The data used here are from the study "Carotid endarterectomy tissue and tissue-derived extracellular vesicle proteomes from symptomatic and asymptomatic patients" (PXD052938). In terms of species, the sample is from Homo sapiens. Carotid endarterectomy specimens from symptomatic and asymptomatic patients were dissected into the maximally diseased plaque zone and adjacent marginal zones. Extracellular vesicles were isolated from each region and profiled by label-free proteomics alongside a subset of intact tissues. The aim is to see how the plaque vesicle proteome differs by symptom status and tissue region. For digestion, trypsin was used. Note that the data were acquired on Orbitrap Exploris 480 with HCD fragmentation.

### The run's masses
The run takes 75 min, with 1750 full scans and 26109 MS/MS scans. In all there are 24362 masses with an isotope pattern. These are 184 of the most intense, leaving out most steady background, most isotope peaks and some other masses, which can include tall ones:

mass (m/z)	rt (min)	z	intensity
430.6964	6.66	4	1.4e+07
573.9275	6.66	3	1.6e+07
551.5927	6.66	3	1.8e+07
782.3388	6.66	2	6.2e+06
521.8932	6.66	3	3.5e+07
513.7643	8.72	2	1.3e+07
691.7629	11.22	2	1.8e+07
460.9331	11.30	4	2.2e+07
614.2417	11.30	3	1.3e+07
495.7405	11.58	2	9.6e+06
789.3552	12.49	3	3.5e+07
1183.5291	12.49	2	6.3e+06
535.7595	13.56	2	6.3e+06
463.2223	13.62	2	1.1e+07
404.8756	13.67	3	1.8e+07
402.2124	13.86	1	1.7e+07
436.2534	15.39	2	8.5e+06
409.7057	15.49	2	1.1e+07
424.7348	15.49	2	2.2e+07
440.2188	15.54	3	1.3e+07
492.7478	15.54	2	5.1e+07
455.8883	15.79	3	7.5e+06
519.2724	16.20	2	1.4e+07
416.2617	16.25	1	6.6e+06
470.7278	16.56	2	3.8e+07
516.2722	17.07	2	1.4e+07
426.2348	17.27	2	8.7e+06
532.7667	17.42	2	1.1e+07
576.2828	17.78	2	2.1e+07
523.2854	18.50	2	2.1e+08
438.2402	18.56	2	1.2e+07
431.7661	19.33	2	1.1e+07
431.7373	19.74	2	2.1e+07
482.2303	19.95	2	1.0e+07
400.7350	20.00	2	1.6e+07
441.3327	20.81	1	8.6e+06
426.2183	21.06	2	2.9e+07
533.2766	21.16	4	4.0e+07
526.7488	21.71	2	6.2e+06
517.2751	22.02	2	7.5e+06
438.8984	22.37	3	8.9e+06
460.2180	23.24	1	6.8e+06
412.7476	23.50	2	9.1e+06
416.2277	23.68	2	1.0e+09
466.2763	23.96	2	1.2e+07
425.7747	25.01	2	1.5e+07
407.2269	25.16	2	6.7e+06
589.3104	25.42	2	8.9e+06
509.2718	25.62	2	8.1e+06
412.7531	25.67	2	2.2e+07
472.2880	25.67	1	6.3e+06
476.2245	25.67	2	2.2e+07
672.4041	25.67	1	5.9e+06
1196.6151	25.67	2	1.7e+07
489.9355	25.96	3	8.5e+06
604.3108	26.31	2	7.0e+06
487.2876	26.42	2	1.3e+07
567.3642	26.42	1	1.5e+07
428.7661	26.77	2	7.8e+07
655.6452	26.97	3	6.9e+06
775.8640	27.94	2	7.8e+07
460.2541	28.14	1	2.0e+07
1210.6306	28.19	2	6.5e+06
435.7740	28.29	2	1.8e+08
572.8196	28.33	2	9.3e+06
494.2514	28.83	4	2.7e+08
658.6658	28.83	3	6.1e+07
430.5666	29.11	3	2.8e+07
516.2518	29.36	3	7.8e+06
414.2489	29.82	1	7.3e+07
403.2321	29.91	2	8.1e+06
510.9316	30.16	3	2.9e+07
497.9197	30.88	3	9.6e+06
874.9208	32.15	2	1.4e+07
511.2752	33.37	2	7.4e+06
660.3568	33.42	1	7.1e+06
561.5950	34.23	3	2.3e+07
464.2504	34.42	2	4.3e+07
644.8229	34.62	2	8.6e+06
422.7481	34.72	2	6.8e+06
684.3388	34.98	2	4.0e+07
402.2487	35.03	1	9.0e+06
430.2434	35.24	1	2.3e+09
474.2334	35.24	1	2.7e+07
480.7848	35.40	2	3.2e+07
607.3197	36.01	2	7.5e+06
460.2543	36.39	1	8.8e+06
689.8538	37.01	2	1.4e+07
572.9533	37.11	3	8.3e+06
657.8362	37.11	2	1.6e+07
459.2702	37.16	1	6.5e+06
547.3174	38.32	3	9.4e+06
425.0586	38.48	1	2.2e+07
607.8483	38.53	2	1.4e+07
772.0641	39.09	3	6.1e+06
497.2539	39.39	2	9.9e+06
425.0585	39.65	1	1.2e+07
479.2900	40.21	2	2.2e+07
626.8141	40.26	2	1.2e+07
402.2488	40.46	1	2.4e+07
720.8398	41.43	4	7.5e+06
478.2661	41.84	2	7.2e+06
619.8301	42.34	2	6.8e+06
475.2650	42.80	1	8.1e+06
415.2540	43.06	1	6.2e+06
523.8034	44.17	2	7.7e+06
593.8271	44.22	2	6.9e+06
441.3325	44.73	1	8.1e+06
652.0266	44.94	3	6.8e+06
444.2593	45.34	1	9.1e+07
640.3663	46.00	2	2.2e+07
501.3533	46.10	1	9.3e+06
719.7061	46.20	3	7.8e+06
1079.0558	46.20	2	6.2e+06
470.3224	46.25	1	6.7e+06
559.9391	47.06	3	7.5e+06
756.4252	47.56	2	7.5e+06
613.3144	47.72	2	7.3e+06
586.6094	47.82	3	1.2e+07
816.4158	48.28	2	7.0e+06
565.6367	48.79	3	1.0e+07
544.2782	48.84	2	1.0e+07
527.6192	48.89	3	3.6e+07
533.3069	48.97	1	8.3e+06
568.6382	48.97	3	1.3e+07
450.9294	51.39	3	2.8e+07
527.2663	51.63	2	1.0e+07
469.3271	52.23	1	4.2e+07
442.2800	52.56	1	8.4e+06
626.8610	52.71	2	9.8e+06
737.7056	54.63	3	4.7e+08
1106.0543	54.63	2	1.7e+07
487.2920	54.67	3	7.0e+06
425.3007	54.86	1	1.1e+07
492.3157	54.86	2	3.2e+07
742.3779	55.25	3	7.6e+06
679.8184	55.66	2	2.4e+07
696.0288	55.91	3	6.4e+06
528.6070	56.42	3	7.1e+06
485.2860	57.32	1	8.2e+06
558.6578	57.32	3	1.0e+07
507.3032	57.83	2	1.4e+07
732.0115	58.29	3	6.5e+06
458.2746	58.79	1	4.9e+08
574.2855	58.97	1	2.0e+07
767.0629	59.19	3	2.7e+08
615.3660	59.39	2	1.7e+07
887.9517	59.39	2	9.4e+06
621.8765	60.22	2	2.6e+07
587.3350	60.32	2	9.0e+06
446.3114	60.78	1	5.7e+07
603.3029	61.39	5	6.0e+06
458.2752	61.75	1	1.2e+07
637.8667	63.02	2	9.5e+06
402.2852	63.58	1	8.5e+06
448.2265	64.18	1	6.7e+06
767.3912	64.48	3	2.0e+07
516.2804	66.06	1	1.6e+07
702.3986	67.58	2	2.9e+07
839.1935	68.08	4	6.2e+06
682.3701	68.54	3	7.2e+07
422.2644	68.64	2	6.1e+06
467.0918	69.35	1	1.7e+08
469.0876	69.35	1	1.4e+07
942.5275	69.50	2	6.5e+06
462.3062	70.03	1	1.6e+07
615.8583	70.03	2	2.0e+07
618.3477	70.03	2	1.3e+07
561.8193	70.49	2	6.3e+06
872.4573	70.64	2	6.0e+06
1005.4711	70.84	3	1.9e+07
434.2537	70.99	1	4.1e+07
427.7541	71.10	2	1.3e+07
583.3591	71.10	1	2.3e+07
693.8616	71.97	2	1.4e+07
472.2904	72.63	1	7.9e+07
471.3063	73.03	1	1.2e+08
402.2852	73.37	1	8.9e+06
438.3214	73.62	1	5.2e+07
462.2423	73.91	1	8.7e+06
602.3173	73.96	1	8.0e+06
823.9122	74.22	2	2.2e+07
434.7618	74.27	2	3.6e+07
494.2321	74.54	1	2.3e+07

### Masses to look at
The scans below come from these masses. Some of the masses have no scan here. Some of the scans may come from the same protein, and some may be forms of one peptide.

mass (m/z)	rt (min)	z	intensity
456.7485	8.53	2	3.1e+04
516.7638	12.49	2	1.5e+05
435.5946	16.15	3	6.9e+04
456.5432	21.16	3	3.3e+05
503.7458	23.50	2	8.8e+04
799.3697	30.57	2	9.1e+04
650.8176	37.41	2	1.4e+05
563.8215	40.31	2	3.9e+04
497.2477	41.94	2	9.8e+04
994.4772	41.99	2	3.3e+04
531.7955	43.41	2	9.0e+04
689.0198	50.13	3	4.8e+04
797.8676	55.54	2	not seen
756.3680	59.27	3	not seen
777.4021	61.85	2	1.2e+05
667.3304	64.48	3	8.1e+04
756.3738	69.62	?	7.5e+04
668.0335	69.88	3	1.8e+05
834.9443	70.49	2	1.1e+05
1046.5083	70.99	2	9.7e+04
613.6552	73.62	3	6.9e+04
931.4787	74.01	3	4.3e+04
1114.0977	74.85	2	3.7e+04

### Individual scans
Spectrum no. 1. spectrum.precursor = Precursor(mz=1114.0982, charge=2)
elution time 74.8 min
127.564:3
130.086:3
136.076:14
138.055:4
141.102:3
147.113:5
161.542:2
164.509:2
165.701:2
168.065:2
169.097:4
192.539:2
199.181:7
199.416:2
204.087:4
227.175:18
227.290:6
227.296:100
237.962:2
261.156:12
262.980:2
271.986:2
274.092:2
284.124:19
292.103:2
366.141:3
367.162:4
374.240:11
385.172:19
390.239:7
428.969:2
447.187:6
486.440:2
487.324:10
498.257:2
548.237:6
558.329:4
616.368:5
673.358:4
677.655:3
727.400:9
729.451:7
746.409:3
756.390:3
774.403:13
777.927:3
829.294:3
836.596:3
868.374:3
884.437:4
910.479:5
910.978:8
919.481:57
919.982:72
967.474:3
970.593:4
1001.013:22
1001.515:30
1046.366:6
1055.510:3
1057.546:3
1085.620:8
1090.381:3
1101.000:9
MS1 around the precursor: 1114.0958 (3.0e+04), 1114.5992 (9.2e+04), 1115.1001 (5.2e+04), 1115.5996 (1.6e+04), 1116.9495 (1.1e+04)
Fragment assignments: 919.982 y17++ isotope | 919.481 y17++ | 1001.515 y18++ isotope | 1001.013 y18++ | 284.124 internal PAD | 385.172 internal PADT | 227.175 b2 | 136.076 immonium Y | 774.403 b7 | 261.156 y2 | 374.240 y3 | 487.324 y4 | 727.400 y13++ | 910.978 y17-H2O++ isotope | 1085.620 y9 | 199.181 a2 | 390.239 b3 | 729.451 y6 | 447.187 internal YPAD | 910.479 y17-H2O++ | 616.368 y5 | 147.113 y1 | 673.358 b6 | 970.593 y8 | 558.329 b5 | 169.097 internal PA | 130.086 y1-NH3 | 746.409 a7 | 756.390 b7-H2O | 1057.546 y19++ | 141.102 internal PA-CO | 777.927 y14++
Interpretation: LLYPADTPVGN[Deamidated]DQLLEILNK
Chance of being right: 0.95
Source protein: Periostin (POSTN, Q15063)

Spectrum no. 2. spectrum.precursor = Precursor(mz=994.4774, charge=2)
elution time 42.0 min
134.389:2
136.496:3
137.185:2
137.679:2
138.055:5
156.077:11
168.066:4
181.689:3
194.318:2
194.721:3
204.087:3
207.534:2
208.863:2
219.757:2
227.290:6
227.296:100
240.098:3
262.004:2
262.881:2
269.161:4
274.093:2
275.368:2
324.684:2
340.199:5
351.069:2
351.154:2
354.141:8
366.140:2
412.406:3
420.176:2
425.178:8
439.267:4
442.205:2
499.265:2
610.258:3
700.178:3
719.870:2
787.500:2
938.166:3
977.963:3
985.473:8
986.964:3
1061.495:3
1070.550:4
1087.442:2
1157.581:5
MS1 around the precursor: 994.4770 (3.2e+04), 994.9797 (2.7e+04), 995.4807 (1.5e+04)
Fragment assignments: 156.077 y1 | 354.141 b3-NH3 | 425.178 b4-NH3 | 985.473 parent-H2O++ | 1157.581 y11 | 340.199 y3 | 269.161 y2 | 1070.550 y10 | 439.267 y4 | 610.258 b6-NH3 | 240.098 b2-NH3 | 442.205 b4
Interpretation: QQNAQGGFSSTQDTVVALH
Chance of being right: 0.90
Source protein: Alpha-2-macroglobulin (A2M, P01023) (or a close relative)

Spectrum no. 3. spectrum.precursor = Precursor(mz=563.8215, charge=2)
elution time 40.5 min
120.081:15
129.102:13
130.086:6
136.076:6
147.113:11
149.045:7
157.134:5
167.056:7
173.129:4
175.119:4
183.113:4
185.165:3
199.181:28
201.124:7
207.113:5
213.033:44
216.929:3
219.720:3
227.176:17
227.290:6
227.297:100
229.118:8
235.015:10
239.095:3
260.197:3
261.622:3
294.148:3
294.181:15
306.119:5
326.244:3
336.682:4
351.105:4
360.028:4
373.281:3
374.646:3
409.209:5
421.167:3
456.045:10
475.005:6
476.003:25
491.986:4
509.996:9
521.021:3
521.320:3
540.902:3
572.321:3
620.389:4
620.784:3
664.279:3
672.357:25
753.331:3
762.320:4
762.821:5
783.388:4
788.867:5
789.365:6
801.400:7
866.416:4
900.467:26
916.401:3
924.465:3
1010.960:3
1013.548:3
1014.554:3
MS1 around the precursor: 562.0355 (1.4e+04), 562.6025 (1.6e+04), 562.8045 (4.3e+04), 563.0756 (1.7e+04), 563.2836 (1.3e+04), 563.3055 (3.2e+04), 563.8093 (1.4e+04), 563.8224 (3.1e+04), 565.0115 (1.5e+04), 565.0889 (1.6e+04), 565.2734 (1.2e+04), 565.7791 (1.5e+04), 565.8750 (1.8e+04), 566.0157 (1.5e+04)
Fragment assignments: 199.181 a2 | 900.467 y8 | 672.357 y6 | 227.176 b2 | 129.102 y1-H2O | 147.113 y1 | 801.400 y7 | 130.086 y1-NH3 | 336.682 y6++ | 783.388 y7-H2O | 1014.554 y9 isotope | 326.244 b3 | 1013.548 y9
Interpretation: LLVEPEGLEK
Chance of being right: 0.98
Source protein: Alpha-2-macroglobulin (A2M, P01023)

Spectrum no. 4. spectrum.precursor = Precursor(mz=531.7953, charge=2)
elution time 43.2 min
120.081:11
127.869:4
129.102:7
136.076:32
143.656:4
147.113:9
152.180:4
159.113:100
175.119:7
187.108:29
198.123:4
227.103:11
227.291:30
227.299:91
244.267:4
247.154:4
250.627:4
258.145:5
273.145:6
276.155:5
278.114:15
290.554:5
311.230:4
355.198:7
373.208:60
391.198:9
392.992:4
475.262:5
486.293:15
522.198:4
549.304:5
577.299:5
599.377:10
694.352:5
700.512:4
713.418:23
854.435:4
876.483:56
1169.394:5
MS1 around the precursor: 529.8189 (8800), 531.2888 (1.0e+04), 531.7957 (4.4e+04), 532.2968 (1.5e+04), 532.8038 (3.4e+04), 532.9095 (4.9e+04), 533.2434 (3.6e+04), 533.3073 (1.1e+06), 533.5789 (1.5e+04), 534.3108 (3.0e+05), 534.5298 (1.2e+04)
Fragment assignments: 159.113 a2 | 373.208 y3 | 876.483 y7 | 136.076 immonium Y | 187.108 b2 | 713.418 y6 | 278.114 internal YN | 486.293 y4 | 227.103 internal PE | 599.377 y5 | 147.113 y1 | 391.198 internal YNL | 129.102 y1-H2O | 355.198 y3-H2O | 549.304 a5 | 258.145 y2-H2O | 577.299 b5 | 276.155 y2
Interpretation: SVYNLLPEK
Chance of being right: 0.99
Source protein: Alpha-2-macroglobulin (A2M, P01023)

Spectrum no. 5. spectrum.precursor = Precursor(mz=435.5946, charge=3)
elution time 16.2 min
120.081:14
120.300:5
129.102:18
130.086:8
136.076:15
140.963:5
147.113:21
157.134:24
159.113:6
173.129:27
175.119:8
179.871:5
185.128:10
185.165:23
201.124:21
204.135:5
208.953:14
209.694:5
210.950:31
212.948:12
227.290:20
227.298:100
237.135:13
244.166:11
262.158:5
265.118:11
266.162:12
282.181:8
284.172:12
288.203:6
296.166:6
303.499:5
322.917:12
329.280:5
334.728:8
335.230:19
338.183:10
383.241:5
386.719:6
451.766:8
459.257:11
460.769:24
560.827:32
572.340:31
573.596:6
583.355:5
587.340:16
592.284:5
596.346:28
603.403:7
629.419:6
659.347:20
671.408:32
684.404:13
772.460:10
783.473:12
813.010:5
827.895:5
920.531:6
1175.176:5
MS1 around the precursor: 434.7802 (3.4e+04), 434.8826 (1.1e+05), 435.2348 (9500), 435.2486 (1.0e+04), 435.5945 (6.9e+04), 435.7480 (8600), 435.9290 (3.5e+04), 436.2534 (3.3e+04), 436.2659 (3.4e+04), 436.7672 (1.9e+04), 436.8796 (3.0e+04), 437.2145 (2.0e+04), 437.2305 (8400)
Fragment assignments: 560.827 y10++ | 596.346 y11++ | 460.769 y8++ | 157.134 a2 | 147.113 y1 | 129.102 y1-H2O | 587.340 y11-H2O++ | 684.404 y6 | 284.172 y2 | 783.473 y7 | 266.162 y2-H2O | 185.128 b2 | 338.183 internal TVH | 451.766 y8-H2O++ | 130.086 y1-NH3 | 920.531 y8 | 583.355 y5 | 383.241 y3
Interpretation: LATVHVTTVVHK
Chance of being right: 0.99
Source protein: Complement C5 (C5, P01031)

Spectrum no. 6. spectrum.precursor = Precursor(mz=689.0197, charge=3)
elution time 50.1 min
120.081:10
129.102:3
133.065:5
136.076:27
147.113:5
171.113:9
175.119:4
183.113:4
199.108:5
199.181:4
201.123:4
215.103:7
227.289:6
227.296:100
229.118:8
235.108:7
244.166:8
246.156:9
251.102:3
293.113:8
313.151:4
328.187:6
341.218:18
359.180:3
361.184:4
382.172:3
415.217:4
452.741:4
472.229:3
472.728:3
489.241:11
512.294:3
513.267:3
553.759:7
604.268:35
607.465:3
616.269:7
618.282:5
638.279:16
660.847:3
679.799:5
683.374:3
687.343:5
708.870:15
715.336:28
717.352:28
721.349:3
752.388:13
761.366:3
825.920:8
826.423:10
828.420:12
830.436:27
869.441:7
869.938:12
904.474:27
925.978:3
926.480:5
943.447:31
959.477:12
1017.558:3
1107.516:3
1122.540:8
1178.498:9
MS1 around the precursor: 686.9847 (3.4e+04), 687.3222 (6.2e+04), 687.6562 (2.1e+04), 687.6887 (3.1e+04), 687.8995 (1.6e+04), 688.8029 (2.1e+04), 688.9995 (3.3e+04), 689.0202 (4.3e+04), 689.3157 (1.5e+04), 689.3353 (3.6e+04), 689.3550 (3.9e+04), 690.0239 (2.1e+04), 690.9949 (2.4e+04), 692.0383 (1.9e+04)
Fragment assignments: 943.447 b9-H2O | 904.474 y8 | 708.870 y13++ | 752.388 y14++ | 869.938 y16++ isotope | 120.081 immonium F | 826.423 y15++ isotope | 825.920 y15++ | 869.441 y16++ | 215.103 b2 | 328.187 b3 | 926.480 y17++ isotope | 452.741 y8++ | 415.217 b4 | 313.151 internal PSQ | 175.119 y1 | 513.267 internal PSQSL | 925.978 y17++ | 1017.558 y9 | 512.294 y4
Interpretation: VDLSFSPSQSLPASHAH[Oxidation]LR
Chance of being right: 0.45
Other candidates: VDLSFSPSQSLP[Oxidation]ASHAHLR (0.25)
Localization is not certain.
Source protein: Alpha-2-macroglobulin (A2M, P01023), if the peptide is right

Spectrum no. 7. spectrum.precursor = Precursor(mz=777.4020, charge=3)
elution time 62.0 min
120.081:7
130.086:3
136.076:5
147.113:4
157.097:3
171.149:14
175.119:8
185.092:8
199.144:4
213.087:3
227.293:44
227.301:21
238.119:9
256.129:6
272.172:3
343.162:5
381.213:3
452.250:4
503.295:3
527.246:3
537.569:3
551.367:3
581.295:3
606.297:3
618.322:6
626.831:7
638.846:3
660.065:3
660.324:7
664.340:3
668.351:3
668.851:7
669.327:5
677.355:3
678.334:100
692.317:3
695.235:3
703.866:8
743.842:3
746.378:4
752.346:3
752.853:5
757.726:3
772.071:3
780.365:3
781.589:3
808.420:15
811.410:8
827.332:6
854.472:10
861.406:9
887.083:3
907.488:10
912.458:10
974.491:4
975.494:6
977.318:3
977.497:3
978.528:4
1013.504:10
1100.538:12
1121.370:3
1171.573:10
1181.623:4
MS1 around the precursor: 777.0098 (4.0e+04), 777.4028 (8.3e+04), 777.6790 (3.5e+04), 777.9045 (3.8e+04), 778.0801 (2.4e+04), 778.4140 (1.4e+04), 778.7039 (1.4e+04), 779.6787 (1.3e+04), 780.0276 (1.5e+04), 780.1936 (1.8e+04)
Fragment assignments: none
Interpretation: not identified

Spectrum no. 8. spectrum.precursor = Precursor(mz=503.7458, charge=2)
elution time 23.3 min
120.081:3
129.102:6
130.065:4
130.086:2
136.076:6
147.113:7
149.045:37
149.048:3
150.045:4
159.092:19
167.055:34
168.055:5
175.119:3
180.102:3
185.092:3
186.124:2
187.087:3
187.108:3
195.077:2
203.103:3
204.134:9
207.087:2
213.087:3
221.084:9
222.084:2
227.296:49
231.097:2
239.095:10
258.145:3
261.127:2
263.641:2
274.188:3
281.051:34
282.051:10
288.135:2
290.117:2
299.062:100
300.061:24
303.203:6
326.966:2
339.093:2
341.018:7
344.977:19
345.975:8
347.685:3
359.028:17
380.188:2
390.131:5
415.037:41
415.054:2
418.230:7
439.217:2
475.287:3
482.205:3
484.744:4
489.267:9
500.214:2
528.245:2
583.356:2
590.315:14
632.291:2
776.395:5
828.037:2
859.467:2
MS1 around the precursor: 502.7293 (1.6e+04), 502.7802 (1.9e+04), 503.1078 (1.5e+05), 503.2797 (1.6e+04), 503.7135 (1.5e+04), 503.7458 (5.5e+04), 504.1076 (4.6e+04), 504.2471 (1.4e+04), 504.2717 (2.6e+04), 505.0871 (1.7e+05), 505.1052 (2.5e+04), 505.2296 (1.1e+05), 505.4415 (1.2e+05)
Fragment assignments: 159.092 immonium W | 590.315 y6 | 204.134 y2 | 489.267 y5 | 418.230 y4 | 147.113 y1 | 129.102 y1-H2O | 303.203 y3 | 776.395 y7 | 187.108 y2-NH3 | 213.087 b2-H2O | 203.103 a2 | 380.188 y7-NH3++ | 130.086 y1-NH3 | 186.124 y2-H2O | 500.214 b4-H2O | 231.097 b2
Interpretation: ETWTAN[Deamidated]VGK
Chance of being right: 0.99
Source protein: Prothrombin (F2, P00734)

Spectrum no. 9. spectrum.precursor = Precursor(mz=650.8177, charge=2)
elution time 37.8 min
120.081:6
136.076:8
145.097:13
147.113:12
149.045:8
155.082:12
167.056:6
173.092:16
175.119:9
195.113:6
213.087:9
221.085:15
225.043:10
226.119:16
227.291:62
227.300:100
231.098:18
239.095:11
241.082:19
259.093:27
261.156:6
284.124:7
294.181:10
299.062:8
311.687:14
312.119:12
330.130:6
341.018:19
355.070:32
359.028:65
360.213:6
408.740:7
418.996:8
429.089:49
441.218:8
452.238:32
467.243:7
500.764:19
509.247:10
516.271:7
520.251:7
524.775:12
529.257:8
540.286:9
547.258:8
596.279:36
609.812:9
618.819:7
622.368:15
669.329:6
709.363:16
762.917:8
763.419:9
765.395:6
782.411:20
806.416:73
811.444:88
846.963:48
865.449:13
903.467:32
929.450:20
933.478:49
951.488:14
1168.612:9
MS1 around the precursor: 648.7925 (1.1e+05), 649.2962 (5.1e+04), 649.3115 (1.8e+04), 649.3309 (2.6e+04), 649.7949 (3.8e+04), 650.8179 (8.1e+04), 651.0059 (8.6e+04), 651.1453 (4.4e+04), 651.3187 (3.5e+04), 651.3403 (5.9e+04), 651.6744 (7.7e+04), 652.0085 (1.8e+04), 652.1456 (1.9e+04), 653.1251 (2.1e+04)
Fragment assignments: 929.450 y7 | 782.411 y6 | 226.119 b3-H2O | 173.092 b2 | 145.097 a2 | 865.449 y7-CH4SO | 147.113 y1 | 155.082 b2-H2O | 294.181 y2 | 540.286 y4 | 529.257 y8++ | 441.218 y3 | 520.251 y8-H2O++ | 618.819 parent-CH4SO++ | 669.329 y5 | 120.081 immonium F
Interpretation: ATAQM[Oxidation]LEVM[Oxidation]FK
Chance of being right: 0.90
Source protein: Lipopolysaccharide-binding protein (LBP, P18428)

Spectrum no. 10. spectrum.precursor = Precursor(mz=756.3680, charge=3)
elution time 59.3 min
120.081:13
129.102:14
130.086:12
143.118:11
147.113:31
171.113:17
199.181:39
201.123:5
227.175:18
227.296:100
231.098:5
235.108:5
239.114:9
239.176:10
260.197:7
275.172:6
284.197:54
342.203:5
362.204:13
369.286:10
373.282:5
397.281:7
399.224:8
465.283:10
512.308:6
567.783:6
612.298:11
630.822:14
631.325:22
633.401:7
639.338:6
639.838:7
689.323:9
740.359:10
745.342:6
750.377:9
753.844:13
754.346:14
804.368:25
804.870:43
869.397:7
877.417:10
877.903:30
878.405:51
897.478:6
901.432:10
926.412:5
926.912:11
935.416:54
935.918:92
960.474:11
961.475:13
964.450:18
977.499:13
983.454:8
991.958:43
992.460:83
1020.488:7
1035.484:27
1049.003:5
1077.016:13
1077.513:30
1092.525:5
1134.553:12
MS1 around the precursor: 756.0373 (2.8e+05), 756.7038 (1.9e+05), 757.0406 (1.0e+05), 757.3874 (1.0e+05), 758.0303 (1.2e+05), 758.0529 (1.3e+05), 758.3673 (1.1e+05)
Fragment assignments: 935.918 y16++ isotope | 992.460 y17++ isotope | 935.416 y16++ | 284.197 b3 | 878.405 y15++ isotope | 804.870 y14++ isotope | 991.958 y17++ | 199.181 internal IL-CO | 147.113 y1 | 877.903 y15++ | 1077.513 y19++ isotope | 1035.484 y9 | 804.368 y14++ | 227.175 internal IL | 964.450 y8 | 171.113 b2 | 754.346 y13++ isotope | 129.102 y1-H2O | 1077.016 y19++ | 120.081 immonium F | 362.204 y3 | 753.844 y13++ | 1134.553 y10 | 130.086 y1-NH3 | 612.298 y5 | 926.912 y16-NH3++ | 143.118 a2 | 369.286 a4 | 877.417 y7 | 740.359 y6 | 689.323 y12++ | 399.224 internal GILD | 983.454 y17-NH3++ | 397.281 b4 | 869.397 y15-NH3++ | 567.783 y10++ | 275.172 y2 | 512.308 b5 | 231.098 internal TE | 342.203 internal ILD | 926.412 y16-H2O++
Interpretation: LGILDFTEQDVASHQSYSQK with an M+1 precursor
Chance of being right: 0.90
Source protein: Hematopoietic progenitor cell antigen CD34 (CD34, P28906)

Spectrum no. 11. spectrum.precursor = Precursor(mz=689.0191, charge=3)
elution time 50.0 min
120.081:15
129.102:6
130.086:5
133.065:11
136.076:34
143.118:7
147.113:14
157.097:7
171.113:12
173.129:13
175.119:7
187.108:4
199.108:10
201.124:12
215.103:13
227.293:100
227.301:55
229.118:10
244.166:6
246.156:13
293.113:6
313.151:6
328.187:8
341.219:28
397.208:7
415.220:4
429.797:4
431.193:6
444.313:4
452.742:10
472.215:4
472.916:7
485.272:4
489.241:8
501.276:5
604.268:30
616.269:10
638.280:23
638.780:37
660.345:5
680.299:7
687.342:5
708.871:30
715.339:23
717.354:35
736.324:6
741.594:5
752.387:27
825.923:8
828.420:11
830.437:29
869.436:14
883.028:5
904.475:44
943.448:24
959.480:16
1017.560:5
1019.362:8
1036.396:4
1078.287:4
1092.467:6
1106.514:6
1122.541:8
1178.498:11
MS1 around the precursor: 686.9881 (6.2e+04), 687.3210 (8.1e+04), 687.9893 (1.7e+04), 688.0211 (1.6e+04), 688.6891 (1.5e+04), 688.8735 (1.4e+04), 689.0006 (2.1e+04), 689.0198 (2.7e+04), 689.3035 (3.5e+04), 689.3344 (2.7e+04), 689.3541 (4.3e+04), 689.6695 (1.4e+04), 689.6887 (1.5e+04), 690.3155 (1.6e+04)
Fragment assignments: 904.475 y8 | 708.871 y13++ | 752.387 y14++ | 943.448 b9-H2O | 120.081 immonium F | 869.436 y16++ | 215.103 b2 | 452.742 y8++ | 328.187 b3 | 825.923 y15++ | 175.119 y1 | 397.208 b4-H2O | 313.151 internal PSQ | 1017.560 y9 | 660.345 y12++ | 187.108 a2 | 415.220 b4
Interpretation: VDLSFSPSQSLP[Oxidation]ASHAHLR
Chance of being right: 0.60
Other candidates: VDLSFSPSQSLPASH[Oxidation]AHLR (0.05); VDLSFSPSQSLPASHAH[Oxidation]LR (0.05)
Localization is not certain.
Source protein: Alpha-2-macroglobulin (A2M, P01023), if the peptide is right

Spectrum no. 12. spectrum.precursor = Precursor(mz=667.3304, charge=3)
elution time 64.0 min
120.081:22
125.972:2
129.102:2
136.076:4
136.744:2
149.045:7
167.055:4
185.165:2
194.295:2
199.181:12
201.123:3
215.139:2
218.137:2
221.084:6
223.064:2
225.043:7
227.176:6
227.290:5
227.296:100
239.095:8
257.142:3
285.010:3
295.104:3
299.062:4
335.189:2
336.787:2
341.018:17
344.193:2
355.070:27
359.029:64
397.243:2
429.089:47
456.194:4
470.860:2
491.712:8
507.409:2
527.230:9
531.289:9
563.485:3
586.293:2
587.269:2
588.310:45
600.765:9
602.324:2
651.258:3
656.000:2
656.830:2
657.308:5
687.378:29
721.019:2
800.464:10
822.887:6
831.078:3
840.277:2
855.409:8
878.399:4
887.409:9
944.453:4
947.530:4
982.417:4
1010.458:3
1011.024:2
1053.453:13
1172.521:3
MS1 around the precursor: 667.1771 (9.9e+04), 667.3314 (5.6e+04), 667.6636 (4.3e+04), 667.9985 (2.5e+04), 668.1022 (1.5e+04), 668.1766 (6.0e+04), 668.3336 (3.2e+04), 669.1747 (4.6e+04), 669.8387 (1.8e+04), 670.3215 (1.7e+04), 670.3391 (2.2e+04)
Fragment assignments: 588.310 y6 | 687.378 y7 | 120.081 immonium F | 1053.453 b9 | 199.181 a2 | 800.464 y8 | 531.289 y5 | 887.409 y16++ | 855.409 y16-CH4SO++ | 227.176 b2 | 822.887 y15++ | 982.417 b8 | 947.530 y9 | 878.399 y16-H2O++ | 257.142 y5-H2O++ | 335.189 y7-H2O++ | 344.193 y7++
Interpretation: LLEM[Oxidation]EEQAAFLVGSATPR + a sodium ion in place of a proton (+21.982 Da) (site open)
Chance of being right: 0.40
Source protein: Amine oxidase [copper-containing] 3 (AOC3, Q16853), if the peptide is right

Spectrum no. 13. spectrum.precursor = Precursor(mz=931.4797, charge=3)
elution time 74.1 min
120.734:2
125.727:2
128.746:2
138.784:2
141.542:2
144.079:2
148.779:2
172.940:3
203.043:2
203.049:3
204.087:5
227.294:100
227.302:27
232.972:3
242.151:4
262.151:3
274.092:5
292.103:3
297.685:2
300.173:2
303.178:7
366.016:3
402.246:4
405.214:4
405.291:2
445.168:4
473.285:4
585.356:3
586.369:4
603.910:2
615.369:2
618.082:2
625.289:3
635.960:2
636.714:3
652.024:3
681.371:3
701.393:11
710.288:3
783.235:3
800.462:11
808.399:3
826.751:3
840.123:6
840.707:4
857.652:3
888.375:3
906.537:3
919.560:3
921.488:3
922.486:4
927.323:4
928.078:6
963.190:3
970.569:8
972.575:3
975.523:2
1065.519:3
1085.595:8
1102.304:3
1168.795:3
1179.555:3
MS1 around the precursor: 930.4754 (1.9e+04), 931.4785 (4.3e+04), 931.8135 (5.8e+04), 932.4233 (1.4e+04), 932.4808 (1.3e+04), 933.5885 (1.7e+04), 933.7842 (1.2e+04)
Fragment assignments: 800.462 y8 | 701.393 y7 | 1085.595 y11 | 970.569 y10 | 303.178 y3 | 242.151 b2 | 586.369 y6 | 473.285 y5 | 405.214 b3 | 402.246 y4 | 808.399 b7 | 921.488 b8
Interpretation: LQYFGQALSGGQDLTQDGLVDLAVGAR
Chance of being right: 0.99
Source protein: Integrin alpha-X (ITGAX, P20702)

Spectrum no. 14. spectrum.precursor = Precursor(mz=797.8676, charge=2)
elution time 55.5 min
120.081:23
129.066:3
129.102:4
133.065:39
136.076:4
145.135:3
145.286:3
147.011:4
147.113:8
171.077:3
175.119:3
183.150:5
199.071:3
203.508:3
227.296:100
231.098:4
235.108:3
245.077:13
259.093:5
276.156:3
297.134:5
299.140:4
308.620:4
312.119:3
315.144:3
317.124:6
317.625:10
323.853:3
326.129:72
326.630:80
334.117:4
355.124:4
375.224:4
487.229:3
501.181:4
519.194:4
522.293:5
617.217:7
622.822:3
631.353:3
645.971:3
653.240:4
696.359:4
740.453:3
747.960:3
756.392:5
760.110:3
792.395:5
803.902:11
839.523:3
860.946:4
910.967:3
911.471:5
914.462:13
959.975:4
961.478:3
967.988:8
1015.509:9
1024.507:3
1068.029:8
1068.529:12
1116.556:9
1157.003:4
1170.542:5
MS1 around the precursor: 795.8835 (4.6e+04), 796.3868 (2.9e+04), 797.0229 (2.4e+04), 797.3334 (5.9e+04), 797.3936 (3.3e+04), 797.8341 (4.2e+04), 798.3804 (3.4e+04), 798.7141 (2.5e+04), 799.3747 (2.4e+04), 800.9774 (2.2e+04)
Fragment assignments: 120.081 immonium F | 245.077 b2 | 914.462 y8 | 1015.509 y9 | 1116.556 y10 | 147.113 y1 | 522.293 y4 | 756.392 y6 | 136.076 immonium Y | 129.102 y1-H2O | 375.224 y3
Interpretation: EDFSTTGTAYFEVK
Chance of being right: 0.99
Source protein: Complement C5 (C5, P01031)

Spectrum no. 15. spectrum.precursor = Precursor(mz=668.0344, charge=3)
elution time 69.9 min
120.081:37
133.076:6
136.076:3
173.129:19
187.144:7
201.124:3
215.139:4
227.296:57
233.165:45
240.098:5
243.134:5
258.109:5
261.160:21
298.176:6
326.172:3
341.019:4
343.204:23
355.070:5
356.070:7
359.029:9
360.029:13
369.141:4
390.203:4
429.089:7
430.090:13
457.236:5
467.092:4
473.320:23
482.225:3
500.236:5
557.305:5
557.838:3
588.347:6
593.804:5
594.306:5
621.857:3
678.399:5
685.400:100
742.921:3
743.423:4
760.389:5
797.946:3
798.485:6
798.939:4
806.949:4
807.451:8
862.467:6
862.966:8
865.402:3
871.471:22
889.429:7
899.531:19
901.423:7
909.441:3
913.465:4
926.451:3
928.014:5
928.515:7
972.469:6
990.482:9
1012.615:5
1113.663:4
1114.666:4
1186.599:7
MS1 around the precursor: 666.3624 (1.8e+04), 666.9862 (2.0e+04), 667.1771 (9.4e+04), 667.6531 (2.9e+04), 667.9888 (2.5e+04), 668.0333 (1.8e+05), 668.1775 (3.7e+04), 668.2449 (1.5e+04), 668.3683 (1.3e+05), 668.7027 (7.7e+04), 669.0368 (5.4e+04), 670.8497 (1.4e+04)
Fragment assignments: 685.400 y6 | 233.165 a2 | 120.081 immonium F | 473.320 y4 | 343.204 y6++ | 871.471 y15++ | 261.160 b2 | 899.531 y8 | 990.482 b8 | 862.966 y15-NH3++ | 889.429 b7 | 1186.599 b10-H2O | 187.144 internal TI-CO | 928.515 y16++ isotope | 588.347 y5 | 862.467 y15-H2O++ | 972.469 b8-H2O | 798.485 y7 | 258.109 internal EQ | 928.014 y16++ | 678.399 y12++ | 243.134 internal LE | 500.236 internal LEQE | 240.098 internal EQ-H2O | 1012.615 y9 | 760.389 b6 | 1114.666 y10 isotope | 743.423 y13++ isotope | 390.203 b3 | 215.139 internal TI | 806.949 y14++ | 1113.663 y10 | 742.921 y13++ | 326.172 internal IPD | 797.946 y14-H2O++ | 621.857 y11++
Interpretation: FLEQELETITIPDLRGK
Chance of being right: 0.99
Source protein: Phospholipid transfer protein (PLTP, P55058)

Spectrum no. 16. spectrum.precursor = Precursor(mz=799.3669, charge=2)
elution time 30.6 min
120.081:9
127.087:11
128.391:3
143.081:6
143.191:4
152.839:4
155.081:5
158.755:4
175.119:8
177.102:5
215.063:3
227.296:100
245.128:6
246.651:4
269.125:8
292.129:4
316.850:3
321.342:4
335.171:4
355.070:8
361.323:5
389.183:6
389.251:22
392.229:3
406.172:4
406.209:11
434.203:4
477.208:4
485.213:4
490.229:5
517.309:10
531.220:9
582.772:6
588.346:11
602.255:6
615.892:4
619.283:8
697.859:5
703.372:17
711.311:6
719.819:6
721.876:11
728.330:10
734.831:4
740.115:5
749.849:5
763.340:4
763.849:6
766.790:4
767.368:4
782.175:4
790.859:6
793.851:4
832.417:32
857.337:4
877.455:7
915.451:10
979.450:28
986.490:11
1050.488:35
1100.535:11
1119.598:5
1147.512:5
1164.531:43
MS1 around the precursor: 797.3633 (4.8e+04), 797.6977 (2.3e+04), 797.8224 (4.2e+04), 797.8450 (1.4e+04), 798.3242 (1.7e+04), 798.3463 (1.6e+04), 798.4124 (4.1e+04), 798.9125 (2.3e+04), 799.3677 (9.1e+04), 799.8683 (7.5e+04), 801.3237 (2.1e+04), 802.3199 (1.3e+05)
Fragment assignments: 1164.531 y10 | 1050.488 y9 | 832.417 y7 | 979.450 y8 | 389.251 y3 | 703.372 y6 | 1100.535 y10-CH4SO | 986.490 y9-CH4SO | 406.209 a5 | 588.346 y5 | 915.451 y8-CH4SO | 517.309 y4 | 728.330 y13++ | 531.220 b6-NH3 | 120.081 immonium F | 269.125 b4-H2O | 175.119 y1 | 619.283 b7 | 790.859 parent-NH3++ | 763.849 y14++ | 719.819 y13-NH3++ | 143.081 b2 | 602.255 b7-NH3 | 582.772 y10++ | 1147.512 y10-NH3 | 490.229 y8++ | 767.368 parent-CH4SO++ | 434.203 b5 | 292.129 internal SGF | 406.172 internal SGFN
Interpretation: AASGFNAM[Oxidation]EDAQTLR
Chance of being right: 0.99
Source protein: Annexin A4 (ANXA4, P09525)

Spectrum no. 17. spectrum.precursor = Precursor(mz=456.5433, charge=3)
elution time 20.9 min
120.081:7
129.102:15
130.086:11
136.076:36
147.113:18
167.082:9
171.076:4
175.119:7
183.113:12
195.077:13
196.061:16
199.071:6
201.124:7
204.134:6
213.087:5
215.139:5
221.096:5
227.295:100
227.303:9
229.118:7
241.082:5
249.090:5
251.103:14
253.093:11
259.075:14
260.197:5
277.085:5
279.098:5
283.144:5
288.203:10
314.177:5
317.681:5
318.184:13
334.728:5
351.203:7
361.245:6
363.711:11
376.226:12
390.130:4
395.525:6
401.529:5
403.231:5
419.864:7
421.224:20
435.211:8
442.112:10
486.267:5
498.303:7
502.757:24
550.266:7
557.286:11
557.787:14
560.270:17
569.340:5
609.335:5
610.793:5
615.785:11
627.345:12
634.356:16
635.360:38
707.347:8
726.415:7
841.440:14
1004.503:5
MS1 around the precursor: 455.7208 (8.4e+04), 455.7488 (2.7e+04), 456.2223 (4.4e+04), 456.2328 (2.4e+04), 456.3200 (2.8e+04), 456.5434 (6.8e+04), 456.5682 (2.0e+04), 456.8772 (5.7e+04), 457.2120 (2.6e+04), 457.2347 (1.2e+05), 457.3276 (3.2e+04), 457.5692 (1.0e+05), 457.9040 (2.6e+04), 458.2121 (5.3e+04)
Fragment assignments: 136.076 immonium Y | 502.757 y8++ | 421.224 y7++ | 147.113 y1 | 560.270 y9++ | 129.102 y1-H2O | 841.440 y7 | 627.345 y5 | 363.711 y6++ | 130.086 y1-NH3 | 435.211 parent-CH4SO+++ | 498.303 y4 | 726.415 y6 | 361.245 y3 | 249.090 b2 | 260.197 y2 | 221.096 a2 | 609.335 y5-H2O | 314.177 y5++ | 610.793 y10++ | 1004.503 y8
Interpretation: M[Oxidation]TN[Deamidated]YDVEHTIK
Chance of being right: 0.99
Source protein: Annexin A6 (ANXA6, P08133)

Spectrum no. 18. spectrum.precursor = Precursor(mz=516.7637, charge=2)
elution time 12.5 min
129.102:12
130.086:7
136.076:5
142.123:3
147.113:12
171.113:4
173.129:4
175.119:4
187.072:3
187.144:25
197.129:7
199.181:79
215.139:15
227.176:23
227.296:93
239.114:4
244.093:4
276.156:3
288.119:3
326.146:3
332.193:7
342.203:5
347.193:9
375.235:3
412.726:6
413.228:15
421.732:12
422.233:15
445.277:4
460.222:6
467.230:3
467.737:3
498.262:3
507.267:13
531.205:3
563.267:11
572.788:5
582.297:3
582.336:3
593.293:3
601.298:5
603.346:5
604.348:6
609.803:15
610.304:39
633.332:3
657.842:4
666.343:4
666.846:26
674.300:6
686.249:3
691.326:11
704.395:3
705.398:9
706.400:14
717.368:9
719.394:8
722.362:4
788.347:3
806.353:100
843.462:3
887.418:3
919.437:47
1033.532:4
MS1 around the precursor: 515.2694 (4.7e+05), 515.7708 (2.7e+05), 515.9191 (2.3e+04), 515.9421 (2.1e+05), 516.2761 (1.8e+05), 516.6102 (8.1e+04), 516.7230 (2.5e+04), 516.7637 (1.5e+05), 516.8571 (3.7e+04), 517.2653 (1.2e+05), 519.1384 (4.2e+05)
Fragment assignments: 806.353 y7 | 199.181 a2 | 919.437 y8 | 227.176 b2 | 147.113 y1 | 129.102 y1-H2O | 563.267 y5 | 691.326 y6 | 347.193 y3 | 130.086 y1-NH3 | 674.300 y6-NH3 | 460.222 y8++ | 342.203 b3 | 244.093 internal DQ | 788.347 y7-H2O | 288.119 internal SEA | 276.156 y2
Interpretation: ILDQSEAEK
Chance of being right: 0.99
Source protein: Major vault protein (MVP, Q14764)
Likely also present: LTIGEGQQHHLGGAK, charge 3, m/z 515.94; its peaks: 215.139 b2 | 332.193 y4 | 445.277 y5 | 582.336 y6 | 719.394 y7

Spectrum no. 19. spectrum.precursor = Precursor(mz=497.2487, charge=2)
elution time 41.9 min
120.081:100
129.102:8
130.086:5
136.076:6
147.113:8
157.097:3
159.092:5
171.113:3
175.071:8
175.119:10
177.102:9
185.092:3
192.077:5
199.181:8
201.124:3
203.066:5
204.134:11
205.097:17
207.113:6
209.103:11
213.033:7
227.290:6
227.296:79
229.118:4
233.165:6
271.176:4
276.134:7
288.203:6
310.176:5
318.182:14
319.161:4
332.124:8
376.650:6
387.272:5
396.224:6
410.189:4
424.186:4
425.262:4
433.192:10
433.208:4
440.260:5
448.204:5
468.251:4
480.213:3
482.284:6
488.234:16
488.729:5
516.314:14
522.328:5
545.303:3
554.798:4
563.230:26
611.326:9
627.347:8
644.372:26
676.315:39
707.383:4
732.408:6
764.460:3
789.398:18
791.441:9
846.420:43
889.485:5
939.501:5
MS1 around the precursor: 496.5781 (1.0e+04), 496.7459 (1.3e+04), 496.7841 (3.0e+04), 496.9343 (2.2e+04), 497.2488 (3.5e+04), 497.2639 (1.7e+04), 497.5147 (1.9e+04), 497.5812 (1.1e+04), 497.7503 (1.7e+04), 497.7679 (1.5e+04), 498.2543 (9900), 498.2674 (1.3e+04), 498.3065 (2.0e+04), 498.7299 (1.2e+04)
Fragment assignments: 120.081 immonium F | 846.420 y8 | 676.315 y6 | 563.230 y5 | 789.398 y7 | 205.097 b2 | 318.182 b3 | 204.134 y2 | 177.102 a2 | 147.113 y1 | 129.102 y1-H2O | 130.086 y1-NH3 | 448.204 y4 | 229.118 internal LD | 319.161 y3 | 171.113 internal GL | 201.124 internal LD-CO
Interpretation: FGLLDEDGK
Chance of being right: 0.99
Source protein: Complement C4-A (C4A, P0C0L4) (or a close relative)

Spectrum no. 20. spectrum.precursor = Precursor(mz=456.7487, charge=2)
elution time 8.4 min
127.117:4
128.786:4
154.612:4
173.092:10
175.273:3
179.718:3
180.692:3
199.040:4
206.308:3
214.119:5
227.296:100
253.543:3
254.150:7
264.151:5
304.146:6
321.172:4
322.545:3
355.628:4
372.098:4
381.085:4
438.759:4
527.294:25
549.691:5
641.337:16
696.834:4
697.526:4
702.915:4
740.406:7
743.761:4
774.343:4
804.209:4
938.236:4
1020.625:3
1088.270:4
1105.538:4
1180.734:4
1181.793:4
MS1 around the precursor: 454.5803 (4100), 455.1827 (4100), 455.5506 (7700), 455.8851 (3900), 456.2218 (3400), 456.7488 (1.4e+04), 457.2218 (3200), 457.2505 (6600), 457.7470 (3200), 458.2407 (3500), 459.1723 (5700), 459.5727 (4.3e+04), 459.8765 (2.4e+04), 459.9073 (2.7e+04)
Fragment assignments: 527.294 y5 | 173.092 b2 | 254.150 b3-H2O | 740.406 y7 | 264.151 y5++ | 321.172 y6++
Interpretation: ATVNPSAPR
Chance of being right: 0.99
Source protein: Monocyte differentiation antigen CD14 (CD14, P08571)

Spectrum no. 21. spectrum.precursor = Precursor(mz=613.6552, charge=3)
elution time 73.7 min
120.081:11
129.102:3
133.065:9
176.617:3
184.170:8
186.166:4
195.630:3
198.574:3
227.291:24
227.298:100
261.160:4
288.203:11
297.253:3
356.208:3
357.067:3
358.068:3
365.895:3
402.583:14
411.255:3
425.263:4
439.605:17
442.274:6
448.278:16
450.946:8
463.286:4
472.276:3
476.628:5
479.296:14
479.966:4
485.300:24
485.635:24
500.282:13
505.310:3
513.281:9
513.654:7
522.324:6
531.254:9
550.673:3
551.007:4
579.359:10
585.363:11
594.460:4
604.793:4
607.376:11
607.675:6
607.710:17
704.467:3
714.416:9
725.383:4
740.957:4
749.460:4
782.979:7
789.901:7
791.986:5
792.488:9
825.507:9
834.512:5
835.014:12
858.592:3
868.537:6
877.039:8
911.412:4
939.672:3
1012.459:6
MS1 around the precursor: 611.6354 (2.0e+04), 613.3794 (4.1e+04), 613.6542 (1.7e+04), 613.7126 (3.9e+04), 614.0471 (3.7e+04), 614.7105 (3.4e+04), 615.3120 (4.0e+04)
Fragment assignments: 500.282 y4 | 288.203 y2 | 120.081 immonium F | 714.416 y6 | 789.901 y13++ | 1012.459 b8 | 725.383 y12++ | 911.412 b7 | 261.160 b2
Interpretation: FLEQELETITIPDLR + a sodium ion in place of a proton (+21.982 Da) (site open)
Chance of being right: 0.40
Source protein: Phospholipid transfer protein (PLTP, P55058), if the peptide is right

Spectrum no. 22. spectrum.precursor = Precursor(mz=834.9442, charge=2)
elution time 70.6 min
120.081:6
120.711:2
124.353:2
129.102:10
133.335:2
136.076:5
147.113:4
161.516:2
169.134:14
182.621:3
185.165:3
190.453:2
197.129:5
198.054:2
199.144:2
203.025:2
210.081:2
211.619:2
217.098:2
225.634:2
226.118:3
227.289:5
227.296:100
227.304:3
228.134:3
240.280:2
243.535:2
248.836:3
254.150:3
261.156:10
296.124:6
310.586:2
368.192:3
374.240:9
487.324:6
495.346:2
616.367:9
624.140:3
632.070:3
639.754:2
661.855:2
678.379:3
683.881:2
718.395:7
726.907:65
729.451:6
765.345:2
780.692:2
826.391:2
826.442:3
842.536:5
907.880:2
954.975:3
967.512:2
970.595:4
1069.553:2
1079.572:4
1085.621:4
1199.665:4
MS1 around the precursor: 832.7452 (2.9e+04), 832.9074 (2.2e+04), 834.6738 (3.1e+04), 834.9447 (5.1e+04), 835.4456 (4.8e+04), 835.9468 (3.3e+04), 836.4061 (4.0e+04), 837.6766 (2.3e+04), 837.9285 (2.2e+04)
Compared with scan 1, the neutral mass is about 558.31 Da lighter. The peaks in common include that scan's y1, y2, y3, y4, y5, y6, y8 and y9.
Fragment assignments: 726.907 y13++ | 129.102 y1-H2O | 261.156 y2 | 616.367 y5 | 374.240 y3 | 718.395 y13-NH3++ | 729.451 y6 | 487.324 y4 | 296.124 b3-H2O | 842.536 y7 | 1085.621 y9 | 147.113 y1 | 970.595 y8 | 1199.665 y10 | 254.150 internal PVG | 368.192 internal PVGN | 678.379 y12++
Interpretation: DTPVGNDQLLEILNK
Chance of being right: 0.99
Source protein: Periostin (POSTN, Q15063)

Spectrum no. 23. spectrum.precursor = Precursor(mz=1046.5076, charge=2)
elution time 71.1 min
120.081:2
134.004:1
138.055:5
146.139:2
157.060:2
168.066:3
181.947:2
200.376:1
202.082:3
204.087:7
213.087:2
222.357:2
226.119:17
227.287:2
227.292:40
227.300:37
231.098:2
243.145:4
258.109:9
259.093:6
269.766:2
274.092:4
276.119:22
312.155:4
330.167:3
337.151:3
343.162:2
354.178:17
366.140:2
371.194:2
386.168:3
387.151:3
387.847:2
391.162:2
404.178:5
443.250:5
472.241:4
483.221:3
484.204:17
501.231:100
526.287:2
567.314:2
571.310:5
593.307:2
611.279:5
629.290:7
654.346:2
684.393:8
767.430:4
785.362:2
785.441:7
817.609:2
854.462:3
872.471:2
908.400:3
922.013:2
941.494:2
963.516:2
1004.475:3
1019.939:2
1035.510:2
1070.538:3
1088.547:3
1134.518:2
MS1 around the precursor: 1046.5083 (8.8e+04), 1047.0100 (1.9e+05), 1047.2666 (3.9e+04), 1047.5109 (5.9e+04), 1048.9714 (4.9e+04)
Fragment assignments: 501.231 y4 | 276.119 y2 | 354.178 internal QPQ | 484.204 y4-NH3 | 226.119 internal QP | 258.109 y2-H2O | 684.393 b6 | 629.290 y5 | 785.441 b7 | 259.093 y2-NH3 | 611.279 y5-H2O | 404.178 y3 | 443.250 b4 | 571.310 b5 | 312.155 b3-H2O | 472.241 internal TELQ | 767.430 b7-H2O | 483.221 y4-H2O | 1088.547 b10 | 330.167 b3 | 386.168 y3-H2O | 854.462 b8-H2O | 387.151 y3-NH3 | 1070.538 b10-H2O | 1004.475 y8 | 120.081 immonium F | 371.194 internal ELQ | 872.471 b8 | 941.494 b9-H2O | 231.098 internal TE | 391.162 internal DFQ | 213.087 internal TE-H2O
Interpretation: VTELQLTSSELDFQPQQE
Chance of being right: 0.99
Source protein: Phospholipid transfer protein (PLTP, P55058)

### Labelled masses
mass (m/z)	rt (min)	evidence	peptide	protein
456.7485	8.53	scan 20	ATVNPSAPR	CD14
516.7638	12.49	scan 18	ILDQSEAEK	MVP
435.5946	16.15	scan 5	LATVHVTTVVHK	C5
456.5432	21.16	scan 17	M[Oxidation]TN[Deamidated]YDVEHTIK	ANXA6
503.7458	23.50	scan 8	ETWTAN[Deamidated]VGK	F2
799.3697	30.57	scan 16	AASGFNAM[Oxidation]EDAQTLR	ANXA4
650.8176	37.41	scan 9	ATAQM[Oxidation]LEVM[Oxidation]FK	LBP
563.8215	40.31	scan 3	LLVEPEGLEK	A2M
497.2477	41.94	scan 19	FGLLDEDGK	C4A (or a close relative)
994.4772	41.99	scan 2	QQNAQGGFSSTQDTVVALH	A2M (or a close relative)
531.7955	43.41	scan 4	SVYNLLPEK	A2M
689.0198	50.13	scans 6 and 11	VDLSFSPSQSLP[Oxidation]ASHAHLR (uncertain)	A2M, if the peptide is right
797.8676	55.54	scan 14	EDFSTTGTAYFEVK	C5
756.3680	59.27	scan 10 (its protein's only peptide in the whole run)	LGILDFTEQDVASHQSYSQK with an M+1 precursor	CD34 (rests on one peptide)
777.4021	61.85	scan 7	unknown	-
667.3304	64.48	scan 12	LLEM[Oxidation]EEQAAFLVGSATPR + a sodium ion in place of a proton (+21.982 Da) (site open) (only a guess)	AOC3, if the peptide is right
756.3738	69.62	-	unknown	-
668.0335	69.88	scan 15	FLEQELETITIPDLRGK	PLTP
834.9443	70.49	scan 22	DTPVGNDQLLEILNK	POSTN
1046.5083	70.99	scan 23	VTELQLTSSELDFQPQQE	PLTP
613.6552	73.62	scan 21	FLEQELETITIPDLR with a sodium ion in place of a proton (+21.982 Da); the site is not settled (only a guess)	PLTP, if the peptide is right
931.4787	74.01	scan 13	LQYFGQALSGGQDLTQDGLVDLAVGAR	ITGAX
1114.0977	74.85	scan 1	LLYPADTPVGN[Deamidated]DQLLEILNK	POSTN

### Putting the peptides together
- Scans 1 and 22: 2 peptides of Periostin (POSTN, Q15063). These scans cover residues 627-646 of its 836 residues.
- Scans 2, 3 and 4: 3 peptides of Alpha-2-macroglobulin (A2M, P01023). These scans cover residues 617-625, 903-912 and 1241-1259 of its 1474 residues. 1 of the peptides could also come from a close relative. Scans 6 and 11 may belong here too.
- Scans 5 and 14: 2 peptides of Complement C5 (C5, P01031). These scans cover residues 207-220 and 1356-1367 of its 1676 residues.
- Scans 15 and 23: 2 peptides of Phospholipid transfer protein (PLTP, P55058). These scans cover residues 41-57 and 70-87 of its 493 residues. Scan 21 may belong here too.